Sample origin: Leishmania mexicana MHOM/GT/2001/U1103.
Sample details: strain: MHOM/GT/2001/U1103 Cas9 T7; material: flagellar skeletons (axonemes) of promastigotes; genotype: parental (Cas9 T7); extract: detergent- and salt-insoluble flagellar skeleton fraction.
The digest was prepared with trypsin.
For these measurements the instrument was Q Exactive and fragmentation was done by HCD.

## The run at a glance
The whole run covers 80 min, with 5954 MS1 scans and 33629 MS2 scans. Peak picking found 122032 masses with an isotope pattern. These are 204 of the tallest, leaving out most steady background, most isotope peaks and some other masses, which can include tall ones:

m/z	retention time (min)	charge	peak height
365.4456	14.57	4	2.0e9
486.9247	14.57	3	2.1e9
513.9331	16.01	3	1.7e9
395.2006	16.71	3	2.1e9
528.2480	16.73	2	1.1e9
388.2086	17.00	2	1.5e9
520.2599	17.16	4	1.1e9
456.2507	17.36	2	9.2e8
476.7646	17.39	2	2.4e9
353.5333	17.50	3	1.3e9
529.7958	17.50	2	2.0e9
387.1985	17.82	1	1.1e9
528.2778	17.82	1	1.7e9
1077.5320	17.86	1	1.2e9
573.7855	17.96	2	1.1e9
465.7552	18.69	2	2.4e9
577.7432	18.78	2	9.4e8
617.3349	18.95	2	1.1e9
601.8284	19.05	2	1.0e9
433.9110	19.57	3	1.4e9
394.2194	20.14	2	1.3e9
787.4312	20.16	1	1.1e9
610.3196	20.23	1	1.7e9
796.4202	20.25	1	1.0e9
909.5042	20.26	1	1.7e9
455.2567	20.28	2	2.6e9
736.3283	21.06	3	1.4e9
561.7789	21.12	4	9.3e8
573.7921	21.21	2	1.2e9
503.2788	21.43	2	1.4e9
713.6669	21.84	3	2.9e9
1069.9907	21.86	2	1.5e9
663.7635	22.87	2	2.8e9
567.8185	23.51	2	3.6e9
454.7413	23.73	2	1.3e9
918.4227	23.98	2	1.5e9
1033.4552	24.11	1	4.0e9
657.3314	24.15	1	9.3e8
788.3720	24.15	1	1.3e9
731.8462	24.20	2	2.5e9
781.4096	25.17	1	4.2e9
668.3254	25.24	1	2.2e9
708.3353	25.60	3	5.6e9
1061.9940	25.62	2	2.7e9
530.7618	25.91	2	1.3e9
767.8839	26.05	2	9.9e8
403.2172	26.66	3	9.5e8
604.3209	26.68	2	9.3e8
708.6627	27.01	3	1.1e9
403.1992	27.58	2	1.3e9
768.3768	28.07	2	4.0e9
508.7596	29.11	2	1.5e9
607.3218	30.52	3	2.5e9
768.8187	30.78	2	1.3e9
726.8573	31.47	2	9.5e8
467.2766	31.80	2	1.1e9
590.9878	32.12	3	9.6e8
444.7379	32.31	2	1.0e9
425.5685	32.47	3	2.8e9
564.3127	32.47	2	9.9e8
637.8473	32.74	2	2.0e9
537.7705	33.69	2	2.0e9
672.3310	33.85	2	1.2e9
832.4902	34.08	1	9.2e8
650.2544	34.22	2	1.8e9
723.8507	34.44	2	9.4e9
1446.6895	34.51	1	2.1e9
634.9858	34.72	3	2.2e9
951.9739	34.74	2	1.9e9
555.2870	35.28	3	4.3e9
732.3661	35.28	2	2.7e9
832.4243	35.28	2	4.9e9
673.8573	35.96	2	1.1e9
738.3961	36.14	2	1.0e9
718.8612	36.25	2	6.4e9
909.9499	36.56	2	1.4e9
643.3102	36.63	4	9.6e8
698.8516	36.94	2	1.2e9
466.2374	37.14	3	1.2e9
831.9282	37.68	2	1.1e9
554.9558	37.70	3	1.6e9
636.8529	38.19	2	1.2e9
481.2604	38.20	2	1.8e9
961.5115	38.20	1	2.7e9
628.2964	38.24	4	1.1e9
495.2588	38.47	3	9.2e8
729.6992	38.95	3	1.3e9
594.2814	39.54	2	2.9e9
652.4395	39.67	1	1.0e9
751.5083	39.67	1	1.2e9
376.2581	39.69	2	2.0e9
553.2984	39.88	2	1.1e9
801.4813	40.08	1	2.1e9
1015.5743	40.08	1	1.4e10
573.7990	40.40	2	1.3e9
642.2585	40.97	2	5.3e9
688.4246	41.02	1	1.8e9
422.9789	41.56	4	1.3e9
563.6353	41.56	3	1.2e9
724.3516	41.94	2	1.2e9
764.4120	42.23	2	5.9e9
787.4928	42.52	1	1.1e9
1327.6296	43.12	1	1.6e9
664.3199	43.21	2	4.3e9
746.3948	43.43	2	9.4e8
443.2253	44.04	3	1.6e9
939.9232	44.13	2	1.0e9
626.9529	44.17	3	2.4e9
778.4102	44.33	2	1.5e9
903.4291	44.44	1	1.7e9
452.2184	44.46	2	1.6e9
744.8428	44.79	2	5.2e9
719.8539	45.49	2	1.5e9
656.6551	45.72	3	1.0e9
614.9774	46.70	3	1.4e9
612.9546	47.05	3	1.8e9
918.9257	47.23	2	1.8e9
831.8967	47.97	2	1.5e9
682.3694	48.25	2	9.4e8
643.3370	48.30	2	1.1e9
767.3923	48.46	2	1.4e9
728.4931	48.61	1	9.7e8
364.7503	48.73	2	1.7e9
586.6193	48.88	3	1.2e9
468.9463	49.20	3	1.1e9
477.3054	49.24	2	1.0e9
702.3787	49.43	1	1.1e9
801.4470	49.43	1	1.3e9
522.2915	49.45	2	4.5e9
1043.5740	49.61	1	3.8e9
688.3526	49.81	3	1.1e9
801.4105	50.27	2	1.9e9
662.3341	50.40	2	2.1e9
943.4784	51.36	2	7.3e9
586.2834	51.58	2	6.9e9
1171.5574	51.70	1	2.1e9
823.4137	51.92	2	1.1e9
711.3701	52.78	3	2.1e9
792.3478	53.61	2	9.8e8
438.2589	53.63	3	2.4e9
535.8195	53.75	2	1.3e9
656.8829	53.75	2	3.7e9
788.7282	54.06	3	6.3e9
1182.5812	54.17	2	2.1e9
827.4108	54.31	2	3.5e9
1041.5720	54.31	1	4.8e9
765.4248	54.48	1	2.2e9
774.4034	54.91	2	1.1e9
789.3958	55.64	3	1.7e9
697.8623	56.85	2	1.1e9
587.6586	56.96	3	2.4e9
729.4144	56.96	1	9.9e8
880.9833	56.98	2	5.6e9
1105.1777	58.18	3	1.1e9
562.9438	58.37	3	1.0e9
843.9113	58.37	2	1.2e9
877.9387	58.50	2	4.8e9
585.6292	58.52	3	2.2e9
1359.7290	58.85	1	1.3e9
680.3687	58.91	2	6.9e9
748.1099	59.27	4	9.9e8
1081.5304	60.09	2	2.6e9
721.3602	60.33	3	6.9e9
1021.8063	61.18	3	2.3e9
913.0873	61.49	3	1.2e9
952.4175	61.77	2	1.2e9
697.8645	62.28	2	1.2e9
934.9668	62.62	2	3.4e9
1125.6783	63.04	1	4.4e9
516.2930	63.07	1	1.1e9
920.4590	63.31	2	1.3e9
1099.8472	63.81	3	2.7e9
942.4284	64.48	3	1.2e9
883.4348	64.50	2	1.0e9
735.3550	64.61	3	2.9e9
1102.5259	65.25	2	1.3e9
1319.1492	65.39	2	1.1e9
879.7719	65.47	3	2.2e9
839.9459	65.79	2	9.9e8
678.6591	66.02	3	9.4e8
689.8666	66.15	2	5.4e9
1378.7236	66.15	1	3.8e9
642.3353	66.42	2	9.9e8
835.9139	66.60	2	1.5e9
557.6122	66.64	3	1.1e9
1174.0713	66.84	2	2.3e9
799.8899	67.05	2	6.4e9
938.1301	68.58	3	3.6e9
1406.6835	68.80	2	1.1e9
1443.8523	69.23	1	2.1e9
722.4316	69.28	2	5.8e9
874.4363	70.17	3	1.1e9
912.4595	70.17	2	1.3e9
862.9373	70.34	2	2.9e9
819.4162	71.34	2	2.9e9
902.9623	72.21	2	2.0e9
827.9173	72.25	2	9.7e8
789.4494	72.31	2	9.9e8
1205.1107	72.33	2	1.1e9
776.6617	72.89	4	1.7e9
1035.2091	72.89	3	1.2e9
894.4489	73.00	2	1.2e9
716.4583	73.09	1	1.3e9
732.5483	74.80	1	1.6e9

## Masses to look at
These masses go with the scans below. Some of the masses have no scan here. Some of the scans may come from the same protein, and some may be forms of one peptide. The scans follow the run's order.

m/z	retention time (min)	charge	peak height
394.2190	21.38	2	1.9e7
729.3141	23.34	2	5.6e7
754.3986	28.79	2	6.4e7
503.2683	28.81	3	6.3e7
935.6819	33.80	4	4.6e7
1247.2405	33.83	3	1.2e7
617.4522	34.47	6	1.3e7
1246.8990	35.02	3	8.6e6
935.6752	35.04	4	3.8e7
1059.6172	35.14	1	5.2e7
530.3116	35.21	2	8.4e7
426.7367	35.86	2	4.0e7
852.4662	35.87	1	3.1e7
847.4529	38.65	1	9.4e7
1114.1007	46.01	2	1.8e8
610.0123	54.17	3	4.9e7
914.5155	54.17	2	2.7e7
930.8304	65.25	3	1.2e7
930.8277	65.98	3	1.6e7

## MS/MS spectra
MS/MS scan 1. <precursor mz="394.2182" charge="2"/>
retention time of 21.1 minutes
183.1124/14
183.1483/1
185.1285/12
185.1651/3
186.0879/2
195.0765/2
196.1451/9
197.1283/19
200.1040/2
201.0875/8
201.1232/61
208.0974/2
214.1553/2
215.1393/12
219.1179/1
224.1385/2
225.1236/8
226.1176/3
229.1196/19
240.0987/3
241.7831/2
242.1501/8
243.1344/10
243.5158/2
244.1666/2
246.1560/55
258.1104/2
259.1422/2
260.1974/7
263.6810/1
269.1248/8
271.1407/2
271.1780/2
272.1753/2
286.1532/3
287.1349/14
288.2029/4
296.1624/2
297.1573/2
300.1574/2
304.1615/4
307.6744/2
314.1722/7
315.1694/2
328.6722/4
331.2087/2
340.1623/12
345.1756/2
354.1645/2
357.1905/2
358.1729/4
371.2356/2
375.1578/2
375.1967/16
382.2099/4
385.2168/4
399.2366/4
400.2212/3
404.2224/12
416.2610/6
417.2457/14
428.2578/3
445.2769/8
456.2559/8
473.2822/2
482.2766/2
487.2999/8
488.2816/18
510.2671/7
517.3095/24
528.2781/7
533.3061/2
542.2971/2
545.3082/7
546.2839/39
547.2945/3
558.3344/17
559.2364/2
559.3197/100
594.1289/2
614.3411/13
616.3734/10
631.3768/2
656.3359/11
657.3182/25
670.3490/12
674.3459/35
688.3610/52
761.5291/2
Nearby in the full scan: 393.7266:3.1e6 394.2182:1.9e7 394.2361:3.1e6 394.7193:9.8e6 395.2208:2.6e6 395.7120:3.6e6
Fragment annotation: 246.1560 is y2 +AR | 375.1967 is y3 +E | 488.2816 is y4 +L | 559.3197 is y5 +A | 688.3610 is y6 +E | 229.1196 is b2 +VE | 300.1574 is b3 +A | 357.1905 is y3-H2O | 358.1729 is y3-NH3 | 542.2971 is y5-NH3 | 670.3490 is y6-H2O | 201.1232 is a2 | 385.2168 is parent-H2O^2 | 185.1285 is int AL | 201.0875 is int EA | 215.1393 is int LE-CO | 225.1236 is int LE-H2O | 243.1344 is int LE | 296.1624 is int EAL-H2O | 314.1722 is int EAL
Proposed peptides: {"VEALEAR": "80%", "something else": "20%"}
From: Leucine rich repeat protein (LMXM_28_1990, E9B018), if the peptide is right

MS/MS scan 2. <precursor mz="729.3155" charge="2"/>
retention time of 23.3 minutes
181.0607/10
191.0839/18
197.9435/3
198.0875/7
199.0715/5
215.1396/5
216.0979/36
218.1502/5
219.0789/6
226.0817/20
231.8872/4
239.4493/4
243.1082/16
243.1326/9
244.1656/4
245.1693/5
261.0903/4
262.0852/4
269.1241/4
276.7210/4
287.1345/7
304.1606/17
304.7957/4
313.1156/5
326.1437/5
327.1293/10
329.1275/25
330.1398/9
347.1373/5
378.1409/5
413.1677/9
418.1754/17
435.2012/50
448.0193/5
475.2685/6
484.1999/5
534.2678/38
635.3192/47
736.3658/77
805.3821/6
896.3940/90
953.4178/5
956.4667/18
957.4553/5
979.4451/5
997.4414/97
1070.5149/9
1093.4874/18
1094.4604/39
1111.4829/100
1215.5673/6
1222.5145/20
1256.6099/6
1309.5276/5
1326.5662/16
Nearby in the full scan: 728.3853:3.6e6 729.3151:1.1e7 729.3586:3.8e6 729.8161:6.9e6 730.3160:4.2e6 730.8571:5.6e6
Fragment annotation: 304.1606 is y2 +ER | 435.2012 is y3 +M | 534.2678 is y4 +V | 635.3192 is y5 +T | 736.3658 is y6 +T | 896.3940 is y7 +C(cam) | 997.4414 is y8 +T | 1111.4829 is y9 +N | 1326.5662 is y11 +SQ | 219.0789 is b2 +MS | 347.1373 is b3 +Q | 287.1345 is y2-NH3 | 418.1754 is y3-NH3 | 1094.4604 is y9-NH3 | 1222.5145 is y10-NH3 | 329.1275 is b3-H2O | 191.0839 is a2 | 198.0875 is int SQ-H2O | 216.0979 is int SQ | 243.1082 is int QN | 261.0903 is int ME | 262.0852 is int TC(cam) | 330.1398 is int SQN
Proposed peptides: {"MSQNTC(cam)TTVMER": "99%"}
From: Leucine rich repeat protein (LMXM_28_1990, E9B018)

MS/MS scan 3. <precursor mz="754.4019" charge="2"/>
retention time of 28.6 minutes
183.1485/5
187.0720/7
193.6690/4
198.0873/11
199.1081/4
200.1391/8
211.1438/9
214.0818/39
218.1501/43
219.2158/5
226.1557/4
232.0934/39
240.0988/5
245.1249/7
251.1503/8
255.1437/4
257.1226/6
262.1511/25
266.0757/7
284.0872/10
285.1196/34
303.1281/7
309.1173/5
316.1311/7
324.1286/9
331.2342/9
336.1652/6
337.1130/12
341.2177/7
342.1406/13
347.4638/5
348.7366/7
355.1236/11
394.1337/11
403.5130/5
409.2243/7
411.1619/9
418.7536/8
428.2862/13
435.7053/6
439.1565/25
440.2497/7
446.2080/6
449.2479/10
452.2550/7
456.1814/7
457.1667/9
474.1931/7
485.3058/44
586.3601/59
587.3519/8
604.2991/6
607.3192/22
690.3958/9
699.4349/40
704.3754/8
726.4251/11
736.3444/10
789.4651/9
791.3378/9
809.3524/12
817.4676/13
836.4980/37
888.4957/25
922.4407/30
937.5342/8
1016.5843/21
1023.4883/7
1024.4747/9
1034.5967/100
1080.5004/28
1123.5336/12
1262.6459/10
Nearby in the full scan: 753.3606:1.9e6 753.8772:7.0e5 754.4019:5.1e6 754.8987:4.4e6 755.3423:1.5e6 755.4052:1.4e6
Fragment annotation: 218.1501 is y2 +AK | 331.2342 is y3 +L | 428.2862 is y4 +P | 485.3058 is y5 +G | 586.3601 is y6 +T | 699.4349 is y7 +L | 836.4980 is y8 +H | 418.7536 is y8^2 | 937.5342 is y9 +T | 1034.5967 is y10 +P | 232.0934 is b3 +SGS | 303.1281 is b4 +A | 474.1931 is b6 +GN | 809.3524 is b9 +PTH | 922.4407 is b10 +L | 1023.4883 is b11 +T | 1080.5004 is b12 +G | 200.1391 is y2-H2O | 1016.5843 is y10-H2O | 214.0818 is b3-H2O | 285.1196 is b4-H2O | 342.1406 is b5-H2O | 456.1814 is b6-H2O | 457.1667 is b6-NH3 | 791.3378 is b9-H2O | 183.1485 is int PL-CO | 199.1081 is int PT | 211.1438 is int PL | 251.1503 is int HL | 336.1652 is int PTH | 449.2479 is int PTHL | 607.3192 is int PTHLTG
Proposed peptides: {"SGSAGNPTHLTGPLAK": "90%"}
From: Leucine rich repeat protein (LMXM_28_1990, E9B018)

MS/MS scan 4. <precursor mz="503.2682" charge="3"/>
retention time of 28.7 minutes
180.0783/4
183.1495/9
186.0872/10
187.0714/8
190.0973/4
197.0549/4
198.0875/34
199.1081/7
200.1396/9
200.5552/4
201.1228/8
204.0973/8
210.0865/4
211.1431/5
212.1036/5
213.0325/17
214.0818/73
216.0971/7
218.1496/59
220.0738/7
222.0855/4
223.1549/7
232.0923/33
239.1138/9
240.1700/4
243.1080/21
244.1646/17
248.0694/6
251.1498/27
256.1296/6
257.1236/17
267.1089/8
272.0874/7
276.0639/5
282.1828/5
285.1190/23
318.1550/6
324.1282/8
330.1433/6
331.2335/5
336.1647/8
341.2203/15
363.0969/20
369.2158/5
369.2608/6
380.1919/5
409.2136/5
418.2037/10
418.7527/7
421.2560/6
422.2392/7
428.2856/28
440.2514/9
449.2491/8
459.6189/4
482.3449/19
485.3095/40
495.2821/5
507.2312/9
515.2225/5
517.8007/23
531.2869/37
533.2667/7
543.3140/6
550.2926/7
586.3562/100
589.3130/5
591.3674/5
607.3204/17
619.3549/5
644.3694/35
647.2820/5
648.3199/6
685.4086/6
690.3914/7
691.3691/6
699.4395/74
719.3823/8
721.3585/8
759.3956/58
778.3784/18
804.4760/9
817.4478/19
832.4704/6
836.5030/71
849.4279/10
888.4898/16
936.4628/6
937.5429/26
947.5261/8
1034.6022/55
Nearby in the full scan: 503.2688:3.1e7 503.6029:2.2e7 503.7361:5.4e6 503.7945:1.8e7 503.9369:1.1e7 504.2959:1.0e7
Same neutral mass as scan 3, at another charge and at about the same time. Recurring here: that scan's y4, y5, y6, y7, y8, y8^2, y9 and y10.
Fragment annotation: 218.1496 is y2 +AK | 331.2335 is y3 +L | 428.2856 is y4 +P | 485.3095 is y5 +G | 586.3562 is y6 +T | 699.4395 is y7 +L | 836.5030 is y8 +H | 418.7527 is y8^2 | 937.5429 is y9 +T | 1034.6022 is y10 +P | 517.8007 is y10^2 | 232.0923 is b3 +SGS | 200.1396 is y2-H2O | 201.1228 is y2-NH3 | 341.2203 is y7-H2O^2 | 214.0818 is b3-H2O | 285.1190 is b4-H2O | 204.0973 is a3 | 183.1495 is int PL-CO | 198.0875 is int GSA-H2O | 199.1081 is int PT | 211.1431 is int PL | 212.1036 is int NP | 216.0971 is int GSA | 223.1549 is int HL-CO | 239.1138 is int TH | 243.1080 is int AGN | 251.1498 is int HL | 256.1296 is int TGP | 282.1828 is int PLA | 318.1550 is int PTH-H2O | 330.1433 is int SAGN | 336.1647 is int PTH | 369.2158 is int LTGP | 449.2491 is int PTHL | 607.3204 is int PTHLTG
Proposed peptides: {"SGSAGNPTHLTGPLAK": "99%"}
From: Leucine rich repeat protein (LMXM_28_1990, E9B018)

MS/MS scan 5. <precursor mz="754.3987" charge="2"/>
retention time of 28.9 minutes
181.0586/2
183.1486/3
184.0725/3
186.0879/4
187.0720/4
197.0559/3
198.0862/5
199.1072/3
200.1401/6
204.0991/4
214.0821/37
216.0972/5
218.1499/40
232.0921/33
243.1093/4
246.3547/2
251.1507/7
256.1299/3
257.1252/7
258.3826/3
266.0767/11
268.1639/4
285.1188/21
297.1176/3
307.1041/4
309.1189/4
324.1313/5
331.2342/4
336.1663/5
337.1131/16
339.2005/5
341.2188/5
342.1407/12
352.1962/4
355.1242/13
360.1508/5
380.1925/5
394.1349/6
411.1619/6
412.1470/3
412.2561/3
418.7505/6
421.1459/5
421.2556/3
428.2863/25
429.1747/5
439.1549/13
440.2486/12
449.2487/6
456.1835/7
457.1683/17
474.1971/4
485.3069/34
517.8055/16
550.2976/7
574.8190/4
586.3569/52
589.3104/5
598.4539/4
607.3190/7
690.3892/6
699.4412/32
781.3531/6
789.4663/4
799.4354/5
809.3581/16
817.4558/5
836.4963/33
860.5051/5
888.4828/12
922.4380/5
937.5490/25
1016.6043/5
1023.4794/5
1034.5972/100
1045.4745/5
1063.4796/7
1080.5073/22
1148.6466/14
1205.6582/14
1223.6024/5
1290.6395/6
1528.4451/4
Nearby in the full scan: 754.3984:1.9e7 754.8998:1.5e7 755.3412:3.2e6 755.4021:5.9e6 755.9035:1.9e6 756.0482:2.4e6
The same neutral mass as scan 4, in a different charge state and at about the same time. Shared peaks include that scan's y5, y6, y7, y8, y8^2, y9, y10 and y10^2.
Fragment annotation: 218.1499 is y2 +AK | 331.2342 is y3 +L | 428.2863 is y4 +P | 485.3069 is y5 +G | 586.3569 is y6 +T | 699.4412 is y7 +L | 836.4963 is y8 +H | 418.7505 is y8^2 | 937.5490 is y9 +T | 1034.5972 is y10 +P | 517.8055 is y10^2 | 1148.6466 is y11 +N | 574.8190 is y11^2 | 1205.6582 is y12 +G | 232.0921 is b3 +SGS | 360.1508 is b5 +AG | 474.1971 is b6 +N | 809.3581 is b9 +PTH | 922.4380 is b10 +L | 1023.4794 is b11 +T | 1080.5073 is b12 +G | 1290.6395 is b14 +PL | 200.1401 is y2-H2O | 1016.6043 is y10-H2O | 214.0821 is b3-H2O | 285.1188 is b4-H2O | 342.1407 is b5-H2O | 456.1835 is b6-H2O | 457.1683 is b6-NH3 | 1063.4796 is b12-NH3 | 204.0991 is a3 | 781.3531 is a9 | 198.0862 is int GSA-H2O | 199.1072 is int PT | 216.0972 is int GSA | 243.1093 is int AGN | 251.1507 is int HL | 256.1299 is int TGP | 268.1639 is int GPL | 336.1663 is int PTH | 339.2005 is int GPLA | 352.1962 is int THL | 449.2487 is int PTHL | 550.2976 is int PTHLT | 607.3190 is int PTHLTG
Proposed peptides: {"SGSAGNPTHLTGPLAK": "99%"}
From: Leucine rich repeat protein (LMXM_28_1990, E9B018)

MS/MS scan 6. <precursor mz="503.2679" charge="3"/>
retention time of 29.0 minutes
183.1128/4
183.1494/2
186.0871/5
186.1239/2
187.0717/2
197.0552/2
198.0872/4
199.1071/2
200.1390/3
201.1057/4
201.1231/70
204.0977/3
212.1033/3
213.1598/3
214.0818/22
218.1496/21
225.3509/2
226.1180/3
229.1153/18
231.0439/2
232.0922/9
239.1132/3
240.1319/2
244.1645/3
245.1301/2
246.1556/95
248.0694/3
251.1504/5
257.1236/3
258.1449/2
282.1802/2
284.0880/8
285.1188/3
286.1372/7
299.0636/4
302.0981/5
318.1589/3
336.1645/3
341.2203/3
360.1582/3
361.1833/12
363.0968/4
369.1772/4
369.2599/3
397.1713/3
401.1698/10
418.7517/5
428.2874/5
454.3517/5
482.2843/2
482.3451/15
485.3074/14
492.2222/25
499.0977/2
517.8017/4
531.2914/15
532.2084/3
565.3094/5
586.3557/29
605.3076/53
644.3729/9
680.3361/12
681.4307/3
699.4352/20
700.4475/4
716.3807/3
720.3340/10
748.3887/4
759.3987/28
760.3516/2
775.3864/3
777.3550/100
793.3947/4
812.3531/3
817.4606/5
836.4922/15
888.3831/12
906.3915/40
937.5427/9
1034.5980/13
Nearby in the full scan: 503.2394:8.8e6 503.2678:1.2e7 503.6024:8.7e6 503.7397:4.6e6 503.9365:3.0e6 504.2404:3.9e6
The same precursor as scan 4 and at about the same time. Recurring here: scan 4's y5, y6, y7, y8, y8^2, y9, y10 and y10^2.
Fragment annotation: 218.1496 is y2 +AK | 428.2874 is y4 +PL | 485.3074 is y5 +G | 586.3557 is y6 +T | 699.4352 is y7 +L | 836.4922 is y8 +H | 418.7517 is y8^2 | 937.5427 is y9 +T | 1034.5980 is y10 +P | 517.8017 is y10^2 | 232.0922 is b3 +SGS | 200.1390 is y2-H2O | 201.1231 is y2-NH3 | 681.4307 is y7-H2O | 341.2203 is y7-H2O^2 | 214.0818 is b3-H2O | 285.1188 is b4-H2O | 204.0977 is a3 | 282.1802 is int PLA | 336.1645 is int PTH
Proposed peptides: {"SGSAGNPTHLTGPLAK": "99%"}
From: Leucine rich repeat protein (LMXM_28_1990, E9B018)
Another precursor seems to contribute: VEGDIMDAR (2+), giving 246.1556 is y2 | 286.1372 is b3 | 361.1833 is y3 | 492.2222 is y4 | 605.3076 is y5 | 720.3340 is y6 | 777.3550 is y7 | 906.3915 is y8

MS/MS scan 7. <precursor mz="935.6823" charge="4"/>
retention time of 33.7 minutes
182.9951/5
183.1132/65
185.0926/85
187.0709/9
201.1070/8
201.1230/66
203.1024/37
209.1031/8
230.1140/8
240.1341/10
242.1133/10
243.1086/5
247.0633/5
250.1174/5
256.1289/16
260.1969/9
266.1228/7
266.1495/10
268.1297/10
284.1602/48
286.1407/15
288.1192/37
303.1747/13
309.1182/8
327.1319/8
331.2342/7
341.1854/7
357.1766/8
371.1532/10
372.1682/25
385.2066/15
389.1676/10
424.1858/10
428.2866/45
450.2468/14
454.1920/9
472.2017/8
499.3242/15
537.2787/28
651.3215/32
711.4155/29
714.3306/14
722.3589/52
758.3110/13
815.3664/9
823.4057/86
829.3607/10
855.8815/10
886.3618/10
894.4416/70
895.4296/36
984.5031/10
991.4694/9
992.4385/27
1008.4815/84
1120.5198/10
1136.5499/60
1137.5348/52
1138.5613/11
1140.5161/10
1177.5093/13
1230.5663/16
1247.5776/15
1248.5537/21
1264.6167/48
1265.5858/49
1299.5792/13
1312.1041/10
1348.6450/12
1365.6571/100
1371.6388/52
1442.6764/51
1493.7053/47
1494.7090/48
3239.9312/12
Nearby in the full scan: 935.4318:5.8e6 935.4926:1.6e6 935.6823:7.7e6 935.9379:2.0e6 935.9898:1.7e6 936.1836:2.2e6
Fragment annotation: 303.1747 is y2 +QR | 450.2468 is y3 +F | 537.2787 is y4 +S | 651.3215 is y5 +N | 722.3589 is y6 +A | 823.4057 is y7 +T | 894.4416 is y8 +A | 1008.4815 is y9 +N | 1136.5499 is y10 +Q | 1264.6167 is y11 +Q | 1365.6571 is y12 +T | 1493.7053 is y13 +Q | 201.1230 is b2 +VT | 991.4694 is y9-NH3 | 1247.5776 is y11-NH3 | 1348.6450 is y12-NH3 | 183.1132 is b2-H2O | 284.1602 is b3-H2O | 385.2066 is b4-H2O | 185.0926 is int TT-H2O | 187.0709 is int AD | 203.1024 is int TT | 209.1031 is int AH | 230.1140 is int QT | 243.1086 is int QN | 266.1228 is int HQ | 286.1407 is int DGL | 288.1192 is int TAD | 372.1682 is int YAH | 389.1676 is int TTAD | 1494.7090 is y13 13C
Proposed peptides: {"VTTTADANGDGLYAHYSQQNHQTQQNATANSFQR picked at isotope +2": "55%", "VTTTADAN(deam)GDGLYAHYSQQNHQTQQNATANSFQR picked at isotope +1": "15%", "VTTTADANGDGLYAHYSQQN(deam)HQTQQNATANSFQR picked at isotope +1": "10%", "something else": "20%"}
From: Leucine rich repeat protein (LMXM_28_1990, E9B018), if the peptide is right

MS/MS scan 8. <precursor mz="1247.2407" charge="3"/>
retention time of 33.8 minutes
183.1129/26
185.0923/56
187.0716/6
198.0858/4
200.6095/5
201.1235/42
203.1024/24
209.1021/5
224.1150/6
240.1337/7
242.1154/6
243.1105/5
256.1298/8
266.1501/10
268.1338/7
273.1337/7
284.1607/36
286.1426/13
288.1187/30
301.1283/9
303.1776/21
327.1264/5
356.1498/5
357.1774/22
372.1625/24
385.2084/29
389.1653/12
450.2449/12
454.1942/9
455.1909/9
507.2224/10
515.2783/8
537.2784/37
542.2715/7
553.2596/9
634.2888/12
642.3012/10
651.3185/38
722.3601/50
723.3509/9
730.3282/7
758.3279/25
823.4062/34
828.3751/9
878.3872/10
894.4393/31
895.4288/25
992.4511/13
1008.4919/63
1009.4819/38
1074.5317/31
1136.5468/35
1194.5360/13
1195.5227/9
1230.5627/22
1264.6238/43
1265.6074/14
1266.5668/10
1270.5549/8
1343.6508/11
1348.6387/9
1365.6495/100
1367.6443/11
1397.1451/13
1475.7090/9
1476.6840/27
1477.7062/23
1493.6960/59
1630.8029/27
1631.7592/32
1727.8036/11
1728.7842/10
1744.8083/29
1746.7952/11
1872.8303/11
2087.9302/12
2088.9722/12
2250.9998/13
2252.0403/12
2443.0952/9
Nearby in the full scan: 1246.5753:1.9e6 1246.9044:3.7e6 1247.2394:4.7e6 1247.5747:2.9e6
Fragment annotation: 303.1776 is y2 +QR | 450.2449 is y3 +F | 537.2784 is y4 +S | 651.3185 is y5 +N | 722.3601 is y6 +A | 823.4062 is y7 +T | 894.4393 is y8 +A | 1008.4919 is y9 +N | 1136.5468 is y10 +Q | 1264.6238 is y11 +Q | 1365.6495 is y12 +T | 1493.6960 is y13 +Q | 1744.8083 is y15 +NH | 2087.9302 is y18 +SQQ | 2250.9998 is y19 +Y | 1194.5360 is y20^2 +H | 201.1235 is b2 +VT | 634.2888 is y5-NH3 | 1348.6387 is y12-NH3 | 1475.7090 is y13-H2O | 1476.6840 is y13-NH3 | 1727.8036 is y15-NH3 | 992.4511 is y17-NH3^2 | 183.1129 is b2-H2O | 284.1607 is b3-H2O | 385.2084 is b4-H2O | 642.3012 is b7-H2O | 185.0923 is int TT-H2O | 187.0716 is int AD | 203.1024 is int TT | 209.1021 is int AH | 243.1105 is int QN | 273.1337 is int HY-CO | 288.1187 is int TAD | 301.1283 is int HY | 389.1653 is int TTAD | 507.2224 is int YSQQ
Proposed peptides: {"VTTTADANGDGLYAHYSQQNHQTQQNATANSFQR picked at isotope +2": "70%", "VTTTADAN(deam)GDGLYAHYSQQNHQTQQNATANSFQR picked at isotope +1": "15%", "VTTTADANGDGLYAHYSQ(deam)QNHQTQQNATANSFQR picked at isotope +1": "5%", "VTTTADANGDGLYAHYSQQ(deam)NHQTQQNATANSFQR picked at isotope +1": "5%"}
From: Leucine rich repeat protein (LMXM_28_1990, E9B018)

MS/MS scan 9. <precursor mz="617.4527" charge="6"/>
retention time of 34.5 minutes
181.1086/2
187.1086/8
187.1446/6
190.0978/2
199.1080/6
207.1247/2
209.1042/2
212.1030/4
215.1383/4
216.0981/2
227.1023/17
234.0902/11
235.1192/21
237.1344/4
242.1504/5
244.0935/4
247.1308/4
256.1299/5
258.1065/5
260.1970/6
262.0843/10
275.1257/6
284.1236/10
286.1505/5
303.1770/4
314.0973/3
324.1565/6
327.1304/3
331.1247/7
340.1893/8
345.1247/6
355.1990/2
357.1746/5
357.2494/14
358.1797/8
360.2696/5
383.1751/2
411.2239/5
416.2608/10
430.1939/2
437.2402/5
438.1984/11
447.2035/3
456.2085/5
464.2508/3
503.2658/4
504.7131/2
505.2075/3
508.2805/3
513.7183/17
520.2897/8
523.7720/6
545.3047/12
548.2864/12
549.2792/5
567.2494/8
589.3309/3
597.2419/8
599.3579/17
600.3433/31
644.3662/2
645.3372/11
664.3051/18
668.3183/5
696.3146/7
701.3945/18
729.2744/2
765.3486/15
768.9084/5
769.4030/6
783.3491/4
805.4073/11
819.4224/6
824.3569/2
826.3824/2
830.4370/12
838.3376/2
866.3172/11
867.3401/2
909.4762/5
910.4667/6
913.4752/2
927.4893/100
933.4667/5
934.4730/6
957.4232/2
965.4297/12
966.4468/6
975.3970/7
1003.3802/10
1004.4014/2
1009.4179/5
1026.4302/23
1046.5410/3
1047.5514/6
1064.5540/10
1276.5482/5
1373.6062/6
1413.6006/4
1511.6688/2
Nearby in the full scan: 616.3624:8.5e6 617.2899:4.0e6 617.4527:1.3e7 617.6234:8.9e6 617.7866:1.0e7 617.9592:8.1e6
Fragment annotation: 303.1770 is y2 +QR | 416.2608 is y3 +L | 545.3047 is y4 +E | 644.3662 is y5 +V | 701.3945 is y6 +G | 830.4370 is y7 +E | 927.4893 is y8 +P | 464.2508 is y8^2 | 1064.5540 is y9 +H | 965.4297 is y17^2 | 826.3824 is y22^3 | 262.0843 is b2 +C(cam)T | 597.2419 is b5 +TPH | 696.3146 is b6 +V | 783.3491 is b7 +S | 456.2085 is b8^2 +Q | 1026.4302 is b9 +D | 513.7183 is b9^2 | 286.1505 is y2-NH3 | 909.4762 is y8-H2O | 910.4667 is y8-NH3 | 1046.5410 is y9-H2O | 523.7720 is y9-H2O^2 | 345.1247 is b3-H2O | 765.3486 is b7-H2O | 383.1751 is b7-H2O^2 | 447.2035 is b8-H2O^2 | 1009.4179 is b9-NH3 | 504.7131 is b9-H2O^2 | 505.2075 is b9-NH3^2 | 234.0902 is a2 | 668.3183 is a6 | 181.1086 is int AH-CO | 187.1086 is int VS | 199.1080 is int TP | 207.1247 is int PH-CO | 209.1042 is int AH | 212.1030 is int PN | 216.0981 is int SQ | 227.1023 is int PE | 235.1192 is int PH | 237.1344 is int HV | 242.1504 is int LQ | 244.0935 is int QD | 247.1308 is int HH-CO | 275.1257 is int HH | 284.1236 is int PEG | 324.1565 is int PPE | 327.1304 is int PND | 331.1247 is int SQD | 340.1893 is int PEI | 411.2239 is int PEIA | 430.1939 is int VSQD | 437.2402 is int PPEI | 548.2864 is int PEIAH | 549.2792 is int PHVSQ | 645.3372 is int PPEIAH | 664.3051 is int PHVSQD | 1047.5514 is y9-H2O 13C
Proposed peptides: {"C(cam)TTPHVSQDVPPEIAHPNDESGEHHPEGVELQR picked at isotope +1": "95%", "C(cam)TTPHVSQDVPPEIAHPN(deam)DESGEHHPEGVELQR": "5%"}
From: Leucine rich repeat protein (LMXM_28_1990, E9B018)

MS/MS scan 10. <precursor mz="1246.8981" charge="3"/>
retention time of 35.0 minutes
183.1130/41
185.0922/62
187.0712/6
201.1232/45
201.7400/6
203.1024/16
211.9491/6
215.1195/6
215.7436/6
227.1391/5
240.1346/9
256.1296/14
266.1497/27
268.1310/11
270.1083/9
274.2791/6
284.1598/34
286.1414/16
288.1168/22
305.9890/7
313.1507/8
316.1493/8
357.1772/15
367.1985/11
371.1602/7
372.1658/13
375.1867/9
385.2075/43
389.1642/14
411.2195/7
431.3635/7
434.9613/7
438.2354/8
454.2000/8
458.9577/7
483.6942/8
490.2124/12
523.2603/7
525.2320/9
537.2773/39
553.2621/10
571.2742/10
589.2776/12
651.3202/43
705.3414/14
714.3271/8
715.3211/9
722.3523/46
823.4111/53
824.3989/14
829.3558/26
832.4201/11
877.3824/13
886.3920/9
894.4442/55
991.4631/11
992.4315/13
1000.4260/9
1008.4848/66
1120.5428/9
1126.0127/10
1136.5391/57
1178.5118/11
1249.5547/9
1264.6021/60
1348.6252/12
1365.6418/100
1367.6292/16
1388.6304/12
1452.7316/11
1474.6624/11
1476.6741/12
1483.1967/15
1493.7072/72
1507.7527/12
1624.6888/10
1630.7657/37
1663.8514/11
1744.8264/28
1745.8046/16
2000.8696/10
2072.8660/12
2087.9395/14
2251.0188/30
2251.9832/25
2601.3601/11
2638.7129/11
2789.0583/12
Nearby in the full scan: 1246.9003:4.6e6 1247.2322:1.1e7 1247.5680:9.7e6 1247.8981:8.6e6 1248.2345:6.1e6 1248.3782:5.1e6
Fragment annotation: 537.2773 is y4 | 651.3202 is y5 +N | 722.3523 is y6 +A | 823.4111 is y7 +T | 894.4442 is y8 +A | 1008.4848 is y9 +N | 1136.5391 is y10 +Q | 1264.6021 is y11 +Q | 1365.6418 is y12 +T | 1493.7072 is y13 +Q | 1630.7657 is y14 +H | 2087.9395 is y18 | 2251.0188 is y19 +Y | 1126.0127 is y19^2 | 201.1232 is b2 +VT | 589.2776 is b6 | 991.4631 is y9-NH3 | 1348.6252 is y12-NH3 | 1476.6741 is y13-NH3 | 1624.6888 is y29-NH3^2 | 183.1130 is b2-H2O | 284.1598 is b3-H2O | 385.2075 is b4-H2O | 571.2742 is b6-H2O | 1178.5118 is b22-H2O^2 | 185.0922 is int TT-H2O | 187.0712 is int AD | 203.1024 is int TT | 270.1083 is int TAD-H2O | 286.1414 is int DGL | 288.1168 is int TAD | 372.1658 is int YAH | 375.1867 is int TTTA | 389.1642 is int TTAD
Proposed peptides: {"VTTTADAN(deam)GDGLYAHYSQQNHQTQQNATANSFQR": "85%", "VTTTADANGDGLYAHYSQQNHQTQQNATANSFQR picked at isotope +1": "5%"}
From: Leucine rich repeat protein (LMXM_28_1990, E9B018)

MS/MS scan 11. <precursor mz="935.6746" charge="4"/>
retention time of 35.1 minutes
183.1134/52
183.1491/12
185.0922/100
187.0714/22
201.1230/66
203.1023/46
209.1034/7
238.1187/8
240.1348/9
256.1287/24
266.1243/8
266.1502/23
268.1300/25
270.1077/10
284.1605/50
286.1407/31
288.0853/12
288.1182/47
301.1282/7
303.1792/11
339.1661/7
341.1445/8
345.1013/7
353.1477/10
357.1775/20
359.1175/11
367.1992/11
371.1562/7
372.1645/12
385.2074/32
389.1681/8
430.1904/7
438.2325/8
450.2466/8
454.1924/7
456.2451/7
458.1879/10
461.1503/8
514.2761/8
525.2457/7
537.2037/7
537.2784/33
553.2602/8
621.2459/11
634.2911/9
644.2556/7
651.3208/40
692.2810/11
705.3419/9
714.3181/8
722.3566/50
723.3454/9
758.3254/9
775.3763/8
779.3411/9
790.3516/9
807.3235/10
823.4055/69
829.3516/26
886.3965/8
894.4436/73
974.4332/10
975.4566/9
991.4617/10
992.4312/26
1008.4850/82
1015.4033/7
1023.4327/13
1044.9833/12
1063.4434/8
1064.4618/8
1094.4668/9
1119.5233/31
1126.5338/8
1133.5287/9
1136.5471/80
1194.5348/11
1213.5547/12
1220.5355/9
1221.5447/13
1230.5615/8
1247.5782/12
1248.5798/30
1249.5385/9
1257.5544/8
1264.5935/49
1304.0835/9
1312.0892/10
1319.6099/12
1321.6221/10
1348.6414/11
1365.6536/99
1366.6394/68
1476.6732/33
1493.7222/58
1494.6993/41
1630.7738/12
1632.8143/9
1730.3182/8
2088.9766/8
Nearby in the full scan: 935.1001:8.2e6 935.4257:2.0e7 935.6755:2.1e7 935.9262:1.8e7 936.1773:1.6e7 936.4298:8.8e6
Fragment annotation: 303.1792 is y2 +QR | 450.2466 is y3 +F | 537.2784 is y4 +S | 651.3208 is y5 +N | 722.3566 is y6 +A | 823.4055 is y7 +T | 894.4436 is y8 +A | 1008.4850 is y9 +N | 1136.5471 is y10 +Q | 1264.5935 is y11 +Q | 1365.6536 is y12 +T | 1493.7222 is y13 +Q | 1630.7738 is y14 +H | 1044.9833 is y18^2 | 1230.5615 is y21^2 +AHY | 1312.0892 is y22^2 +Y | 201.1230 is b2 +VT | 634.2911 is y5-NH3 | 705.3419 is y6-NH3 | 991.4617 is y9-NH3 | 1119.5233 is y10-NH3 | 1247.5782 is y11-NH3 | 1348.6414 is y12-NH3 | 1476.6732 is y13-NH3 | 1221.5447 is y21-H2O^2 | 183.1134 is b2-H2O | 284.1605 is b3-H2O | 385.2074 is b4-H2O | 456.2451 is b5-H2O | 185.0922 is int TT-H2O | 187.0714 is int AD | 203.1023 is int TT | 209.1034 is int AH | 266.1243 is int HQ | 270.1077 is int TAD-H2O | 286.1407 is int DGL | 288.1182 is int TAD | 301.1282 is int HY | 372.1645 is int YAH | 389.1681 is int TTAD | 1248.5798 is y11-NH3 13C
Proposed peptides: {"VTTTADANGDGLYAHYSQQN(deam)HQTQQNATANSFQR picked at isotope +1": "35%", "VTTTADAN(deam)GDGLYAHYSQQNHQTQQNATANSFQR picked at isotope +1": "20%", "VTTTADANGDGLYAHYSQ(deam)QNHQTQQNATANSFQR picked at isotope +1": "15%", "VTTTADANGDGLYAHYSQQ(deam)NHQTQQNATANSFQR picked at isotope +1": "15%", "something else": "15%"}
From: Leucine rich repeat protein (LMXM_28_1990, E9B018)

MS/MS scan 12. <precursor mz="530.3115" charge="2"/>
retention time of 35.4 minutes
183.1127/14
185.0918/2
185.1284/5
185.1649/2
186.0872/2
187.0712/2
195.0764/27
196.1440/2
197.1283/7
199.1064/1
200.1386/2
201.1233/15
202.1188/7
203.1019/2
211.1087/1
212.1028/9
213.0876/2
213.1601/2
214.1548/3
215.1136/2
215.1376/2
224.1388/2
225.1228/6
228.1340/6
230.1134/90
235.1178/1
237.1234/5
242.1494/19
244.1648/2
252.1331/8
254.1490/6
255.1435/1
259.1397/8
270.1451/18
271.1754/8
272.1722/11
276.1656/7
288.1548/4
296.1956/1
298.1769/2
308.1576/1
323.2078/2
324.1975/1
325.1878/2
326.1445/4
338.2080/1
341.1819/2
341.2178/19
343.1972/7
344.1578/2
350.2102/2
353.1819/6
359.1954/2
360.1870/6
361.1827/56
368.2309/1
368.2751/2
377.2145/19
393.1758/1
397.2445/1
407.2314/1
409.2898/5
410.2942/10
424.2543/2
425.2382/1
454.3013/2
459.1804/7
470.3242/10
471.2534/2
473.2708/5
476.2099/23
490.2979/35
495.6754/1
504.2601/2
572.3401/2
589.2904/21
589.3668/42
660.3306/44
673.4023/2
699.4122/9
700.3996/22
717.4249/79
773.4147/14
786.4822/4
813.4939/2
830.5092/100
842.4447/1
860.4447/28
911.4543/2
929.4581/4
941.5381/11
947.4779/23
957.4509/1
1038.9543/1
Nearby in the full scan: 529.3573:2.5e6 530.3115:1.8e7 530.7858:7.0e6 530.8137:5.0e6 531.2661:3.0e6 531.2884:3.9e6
Fragment annotation: 276.1656 is y2 +TR | 377.2145 is y3 +T | 490.2979 is y4 +L | 589.3668 is y5 +V | 717.4249 is y6 +Q | 830.5092 is y7 +I | 230.1134 is b2 +TQ | 343.1972 is b3 +I | 471.2534 is b4 +Q | 259.1397 is y2-NH3 | 360.1870 is y3-NH3 | 473.2708 is y4-NH3 | 572.3401 is y5-NH3 | 699.4122 is y6-H2O | 700.3996 is y6-NH3 | 350.2102 is y6-H2O^2 | 941.5381 is y8-NH3 | 212.1028 is b2-H2O | 213.0876 is b2-NH3 | 325.1878 is b3-H2O | 202.1188 is a2 | 185.0918 is int TT-H2O | 185.1649 is int VL-CO | 197.1283 is int LT-H2O | 200.1386 is int QV-CO | 203.1019 is int TT | 213.1601 is int VL | 214.1548 is int QI-CO | 215.1376 is int LT | 228.1340 is int QV | 242.1494 is int QI | 341.2178 is int IQV | 454.3013 is int IQVL
Proposed peptides: {"TQIQVLTTR": "99%"}
From: Leucine rich repeat protein (LMXM_28_1990, E9B018)

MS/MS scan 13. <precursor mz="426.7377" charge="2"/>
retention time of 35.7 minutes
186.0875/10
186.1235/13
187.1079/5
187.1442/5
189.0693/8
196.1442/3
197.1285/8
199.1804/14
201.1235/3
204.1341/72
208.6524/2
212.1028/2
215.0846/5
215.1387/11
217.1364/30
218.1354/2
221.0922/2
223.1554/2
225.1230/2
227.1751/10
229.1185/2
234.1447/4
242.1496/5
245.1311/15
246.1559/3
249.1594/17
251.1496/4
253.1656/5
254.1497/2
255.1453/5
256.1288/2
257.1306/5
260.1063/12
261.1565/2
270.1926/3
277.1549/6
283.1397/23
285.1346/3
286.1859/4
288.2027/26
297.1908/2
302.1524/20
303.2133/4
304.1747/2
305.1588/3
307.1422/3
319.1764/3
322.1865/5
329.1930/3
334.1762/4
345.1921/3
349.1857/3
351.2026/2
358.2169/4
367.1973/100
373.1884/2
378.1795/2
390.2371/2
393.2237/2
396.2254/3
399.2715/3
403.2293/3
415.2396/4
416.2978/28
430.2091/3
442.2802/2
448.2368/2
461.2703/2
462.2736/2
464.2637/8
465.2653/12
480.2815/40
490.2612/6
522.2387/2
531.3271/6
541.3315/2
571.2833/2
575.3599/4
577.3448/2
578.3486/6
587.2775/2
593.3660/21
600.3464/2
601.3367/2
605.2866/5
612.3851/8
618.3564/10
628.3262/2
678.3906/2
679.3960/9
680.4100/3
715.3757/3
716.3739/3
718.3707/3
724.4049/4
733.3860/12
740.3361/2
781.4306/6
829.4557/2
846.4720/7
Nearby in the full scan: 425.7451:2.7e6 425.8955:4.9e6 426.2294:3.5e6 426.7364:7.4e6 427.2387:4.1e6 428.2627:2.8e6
Fragment annotation: 204.1341 is y2 +GK | 367.1973 is y3 +Y | 480.2815 is y4 +I | 593.3660 is y5 +I | 724.4049 is y6 +M | 781.4306 is y7 +G | 260.1063 is b3 +AGM | 373.1884 is b4 +I | 186.1235 is y2-H2O | 187.1079 is y2-NH3 | 349.1857 is y3-H2O | 462.2736 is y4-H2O | 302.1524 is int GMI | 334.1762 is int IYG | 358.2169 is int MII | 390.2371 is int IIY | 415.2396 is int GMII
Proposed peptides: {"AGMIIYGK": "99%"}
From: Leucine rich repeat protein (LMXM_28_1990, E9B018)

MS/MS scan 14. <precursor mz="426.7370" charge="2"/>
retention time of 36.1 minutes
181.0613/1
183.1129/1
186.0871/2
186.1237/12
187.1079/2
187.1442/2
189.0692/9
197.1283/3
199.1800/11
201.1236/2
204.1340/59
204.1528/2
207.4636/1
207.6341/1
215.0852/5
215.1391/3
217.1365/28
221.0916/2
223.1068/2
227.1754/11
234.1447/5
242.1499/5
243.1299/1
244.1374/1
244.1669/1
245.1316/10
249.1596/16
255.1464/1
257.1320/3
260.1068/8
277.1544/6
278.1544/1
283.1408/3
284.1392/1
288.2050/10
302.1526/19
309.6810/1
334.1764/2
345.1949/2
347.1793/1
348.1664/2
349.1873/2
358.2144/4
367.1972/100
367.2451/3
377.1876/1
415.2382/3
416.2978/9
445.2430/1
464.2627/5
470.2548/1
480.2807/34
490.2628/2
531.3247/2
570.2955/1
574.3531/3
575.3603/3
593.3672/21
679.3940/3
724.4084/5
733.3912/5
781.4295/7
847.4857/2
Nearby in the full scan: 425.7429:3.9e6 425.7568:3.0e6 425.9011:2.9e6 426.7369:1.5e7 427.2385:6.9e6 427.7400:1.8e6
The same precursor as scan 13 and at about the same time. Recurring here: that scan's b3, y2, y3, y4, y5, y6 and y7.
Fragment annotation: 204.1340 is y2 +GK | 367.1972 is y3 +Y | 480.2807 is y4 +I | 593.3672 is y5 +I | 724.4084 is y6 +M | 781.4295 is y7 +G | 260.1068 is b3 +AGM | 186.1237 is y2-H2O | 187.1079 is y2-NH3 | 349.1873 is y3-H2O | 189.0692 is int GM | 199.1800 is int II-CO | 217.1365 is int MI-CO | 221.0916 is int YG | 227.1754 is int II | 245.1316 is int MI | 249.1596 is int IY-CO | 277.1544 is int IY | 302.1526 is int GMI | 334.1764 is int IYG | 358.2144 is int MII | 415.2382 is int GMII
Proposed peptides: {"AGMIIYGK": "99%"}
From: Leucine rich repeat protein (LMXM_28_1990, E9B018)

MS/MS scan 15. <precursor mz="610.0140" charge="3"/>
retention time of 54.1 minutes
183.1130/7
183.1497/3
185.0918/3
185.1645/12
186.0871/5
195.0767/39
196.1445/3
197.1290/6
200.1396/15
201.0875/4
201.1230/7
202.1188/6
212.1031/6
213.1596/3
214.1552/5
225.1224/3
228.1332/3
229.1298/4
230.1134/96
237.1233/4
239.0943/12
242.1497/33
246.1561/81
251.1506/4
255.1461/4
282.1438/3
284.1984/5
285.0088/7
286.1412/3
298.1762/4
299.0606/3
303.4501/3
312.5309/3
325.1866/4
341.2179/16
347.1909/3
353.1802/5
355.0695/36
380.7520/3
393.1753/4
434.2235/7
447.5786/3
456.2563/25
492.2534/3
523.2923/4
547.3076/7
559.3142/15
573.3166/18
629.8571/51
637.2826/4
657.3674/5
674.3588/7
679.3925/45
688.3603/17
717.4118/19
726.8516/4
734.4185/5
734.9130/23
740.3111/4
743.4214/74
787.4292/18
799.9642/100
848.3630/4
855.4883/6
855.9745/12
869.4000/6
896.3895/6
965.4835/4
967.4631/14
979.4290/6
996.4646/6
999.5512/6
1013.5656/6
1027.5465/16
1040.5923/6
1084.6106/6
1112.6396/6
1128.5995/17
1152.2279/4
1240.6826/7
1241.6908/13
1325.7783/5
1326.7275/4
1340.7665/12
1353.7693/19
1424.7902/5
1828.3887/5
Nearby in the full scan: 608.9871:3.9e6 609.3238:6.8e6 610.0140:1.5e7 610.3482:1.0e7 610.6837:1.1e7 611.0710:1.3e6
Fragment annotation: 246.1561 is y2 +AR | 559.3142 is y5 +ALE | 688.3603 is y6 +E | 787.4292 is y7 +V | 573.3166 is y10^2 +TTR | 629.8571 is y11^2 +L | 679.3925 is y12^2 +V | 743.4214 is y13^2 +Q | 799.9642 is y14^2 +I | 230.1134 is b2 +TQ | 229.1298 is y2-NH3 | 1027.5465 is y9-NH3 | 1128.5995 is y10-NH3 | 1241.6908 is y11-NH3 | 734.4185 is y13-H2O^2 | 734.9130 is y13-NH3^2 | 212.1031 is b2-H2O | 325.1866 is b3-H2O | 202.1188 is a2 | 185.1645 is int VL-CO | 200.1396 is int QV-CO | 201.0875 is int EA | 213.1596 is int VL | 214.1552 is int QI-CO | 228.1332 is int QV | 242.1497 is int QI | 341.2179 is int IQV | 456.2563 is int RVEA
Proposed peptides: {"TQIQVLTTRVEALEAR": "99%"}
From: Leucine rich repeat protein (LMXM_28_1990, E9B018)
Another precursor seems to contribute: SNYDRPYVIGIISAEK (3+), giving 347.1909 is y3 | 434.2235 is y4 | 547.3076 is y5 | 717.4118 is y7 | 896.3895 is b7

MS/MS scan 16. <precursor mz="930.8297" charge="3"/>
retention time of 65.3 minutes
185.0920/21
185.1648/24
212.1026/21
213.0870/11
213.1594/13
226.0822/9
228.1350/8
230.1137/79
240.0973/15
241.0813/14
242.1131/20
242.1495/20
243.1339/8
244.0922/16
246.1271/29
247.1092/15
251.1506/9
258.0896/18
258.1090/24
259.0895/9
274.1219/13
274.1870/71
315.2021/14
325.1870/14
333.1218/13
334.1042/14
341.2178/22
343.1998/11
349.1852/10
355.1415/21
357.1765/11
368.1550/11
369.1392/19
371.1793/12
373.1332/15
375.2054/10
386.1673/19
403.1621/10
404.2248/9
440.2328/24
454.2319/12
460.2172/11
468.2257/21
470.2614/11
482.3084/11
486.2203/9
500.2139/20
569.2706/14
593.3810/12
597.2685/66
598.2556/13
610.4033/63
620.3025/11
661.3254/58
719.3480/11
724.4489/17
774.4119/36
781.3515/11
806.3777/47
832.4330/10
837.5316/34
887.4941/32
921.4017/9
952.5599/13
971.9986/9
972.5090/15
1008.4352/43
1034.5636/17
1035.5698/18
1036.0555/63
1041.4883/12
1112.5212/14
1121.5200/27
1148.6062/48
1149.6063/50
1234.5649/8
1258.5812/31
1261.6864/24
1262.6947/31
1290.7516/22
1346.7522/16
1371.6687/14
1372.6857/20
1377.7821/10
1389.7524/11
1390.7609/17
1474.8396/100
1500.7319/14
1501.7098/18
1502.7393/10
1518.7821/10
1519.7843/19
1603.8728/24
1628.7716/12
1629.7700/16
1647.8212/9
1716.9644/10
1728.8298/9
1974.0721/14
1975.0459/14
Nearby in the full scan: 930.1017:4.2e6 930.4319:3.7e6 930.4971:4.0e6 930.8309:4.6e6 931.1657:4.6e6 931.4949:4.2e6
Fragment annotation: 610.4033 is y5 | 724.4489 is y6 +N | 837.5316 is y7 +L | 952.5599 is y8 +D | 1290.7516 is y11 +PLQ | 1377.7821 is y12 +S | 1474.8396 is y13 +P | 1603.8728 is y14 +E | 1716.9644 is y15 +I | 1036.0555 is y18^2 +PPC(cam) | 230.1137 is b3 +SAA | 343.1998 is b4 +I | 593.3810 is y5-NH3 | 212.1026 is b3-H2O | 325.1870 is b4-H2O | 454.2319 is b5-NH3 | 315.2021 is a4 | 355.1415 is int PPC(cam) | 357.1765 is int LQD | 403.1621 is int C(cam)IE | 468.2257 is int PPC(cam)I | 470.2614 is int LQDL | 597.2685 is int PPC(cam)IE
Proposed peptides: {"SAAIQTFPPC(cam)IEPSPLQDLNPPLRK picked at isotope +1": "98%"}
From: Leucine rich repeat protein (LMXM_28_1990, E9B018)

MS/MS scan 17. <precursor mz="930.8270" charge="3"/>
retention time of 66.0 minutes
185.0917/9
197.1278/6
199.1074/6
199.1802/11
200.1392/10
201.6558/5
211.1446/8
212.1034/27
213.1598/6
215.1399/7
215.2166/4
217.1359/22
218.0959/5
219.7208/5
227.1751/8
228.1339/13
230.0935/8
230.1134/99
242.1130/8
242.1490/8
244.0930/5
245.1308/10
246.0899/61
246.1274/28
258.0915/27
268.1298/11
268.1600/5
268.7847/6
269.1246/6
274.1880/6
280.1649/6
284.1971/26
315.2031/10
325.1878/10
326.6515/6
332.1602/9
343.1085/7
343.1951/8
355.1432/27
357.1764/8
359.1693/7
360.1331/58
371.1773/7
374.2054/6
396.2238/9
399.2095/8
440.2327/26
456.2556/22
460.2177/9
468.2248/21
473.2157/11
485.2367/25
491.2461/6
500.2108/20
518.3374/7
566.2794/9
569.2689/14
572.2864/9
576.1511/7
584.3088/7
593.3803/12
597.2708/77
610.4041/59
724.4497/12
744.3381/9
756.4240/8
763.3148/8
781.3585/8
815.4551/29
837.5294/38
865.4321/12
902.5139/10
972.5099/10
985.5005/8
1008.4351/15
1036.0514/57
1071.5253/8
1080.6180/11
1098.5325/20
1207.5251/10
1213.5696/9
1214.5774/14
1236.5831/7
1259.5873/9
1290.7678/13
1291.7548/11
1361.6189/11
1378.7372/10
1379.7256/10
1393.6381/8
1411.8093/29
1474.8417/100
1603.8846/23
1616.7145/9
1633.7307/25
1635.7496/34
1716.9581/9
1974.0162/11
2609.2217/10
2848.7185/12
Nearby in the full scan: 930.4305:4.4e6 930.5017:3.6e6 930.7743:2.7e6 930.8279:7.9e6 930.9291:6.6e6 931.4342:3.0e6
Fragment annotation: 610.4041 is y5 | 724.4497 is y6 +N | 837.5294 is y7 +L | 1080.6180 is y9 +QD | 1290.7678 is y11 +PL | 1474.8417 is y13 +PS | 1603.8846 is y14 +E | 1716.9581 is y15 +I | 1974.0162 is y17 +PC(cam) | 1036.0514 is y18^2 +P | 230.1134 is b3 +SAA | 343.1951 is b4 +I | 200.1392 is y3-NH3^2 | 593.3803 is y5-NH3 | 212.1034 is b3-H2O | 325.1878 is b4-H2O | 315.2031 is a4 | 355.1432 is int PPC(cam) | 357.1764 is int LQD | 371.1773 is int PC(cam)I | 468.2248 is int PPC(cam)I | 597.2708 is int PPC(cam)IE
Proposed peptides: {"SAAIQTFPPC(cam)IEPSPLQDLNPPLRK picked at isotope +1": "95%"}
From: Leucine rich repeat protein (LMXM_28_1990, E9B018)

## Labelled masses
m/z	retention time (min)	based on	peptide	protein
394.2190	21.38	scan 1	VEALEAR (uncertain)	Leucine rich repeat protein (E9B018), if the peptide is right
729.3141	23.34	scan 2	MSQNTC(cam)TTVMER	Leucine rich repeat protein (E9B018)
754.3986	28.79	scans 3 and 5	SGSAGNPTHLTGPLAK	Leucine rich repeat protein (E9B018)
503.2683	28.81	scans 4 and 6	SGSAGNPTHLTGPLAK	Leucine rich repeat protein (E9B018)
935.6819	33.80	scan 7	VTTTADANGDGLYAHYSQQNHQTQQNATANSFQR picked at isotope +2 (uncertain)	Leucine rich repeat protein (E9B018), if the peptide is right
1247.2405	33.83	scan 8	VTTTADANGDGLYAHYSQQNHQTQQNATANSFQR picked at isotope +2 (uncertain)	Leucine rich repeat protein (E9B018)
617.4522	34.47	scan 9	C(cam)TTPHVSQDVPPEIAHPNDESGEHHPEGVELQR picked at isotope +1	Leucine rich repeat protein (E9B018)
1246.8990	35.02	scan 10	VTTTADAN(deam)GDGLYAHYSQQNHQTQQNATANSFQR	Leucine rich repeat protein (E9B018)
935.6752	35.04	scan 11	VTTTADANGDGLYAHYSQQN(deam)HQTQQNATANSFQR picked at isotope +1 (uncertain)	Leucine rich repeat protein (E9B018)
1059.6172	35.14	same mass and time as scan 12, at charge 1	TQIQVLTTR	Leucine rich repeat protein (E9B018)
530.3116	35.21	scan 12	TQIQVLTTR	Leucine rich repeat protein (E9B018)
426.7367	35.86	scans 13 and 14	AGMIIYGK	Leucine rich repeat protein (E9B018)
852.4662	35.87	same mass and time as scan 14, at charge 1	AGMIIYGK	Leucine rich repeat protein (E9B018)
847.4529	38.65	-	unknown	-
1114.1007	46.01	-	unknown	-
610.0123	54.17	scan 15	TQIQVLTTRVEALEAR	Leucine rich repeat protein (E9B018)
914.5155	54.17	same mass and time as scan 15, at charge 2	TQIQVLTTRVEALEAR	Leucine rich repeat protein (E9B018)
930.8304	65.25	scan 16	SAAIQTFPPC(cam)IEPSPLQDLNPPLRK picked at isotope +1	Leucine rich repeat protein (E9B018)
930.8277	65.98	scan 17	SAAIQTFPPC(cam)IEPSPLQDLNPPLRK picked at isotope +1	Leucine rich repeat protein (E9B018)

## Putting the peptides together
- Scans 2, 3, 4, 5, 6, 8, 9, 10, 11, 12, 13, 14, 15, 16 and 17: 8 peptides of Leucine rich repeat protein (LMXM_28_1990, E9B018). These scans cover residues 557-572, 594-609, 632-673 and 678-747 of its 753 residues. Scans 1 and 7 may belong here too.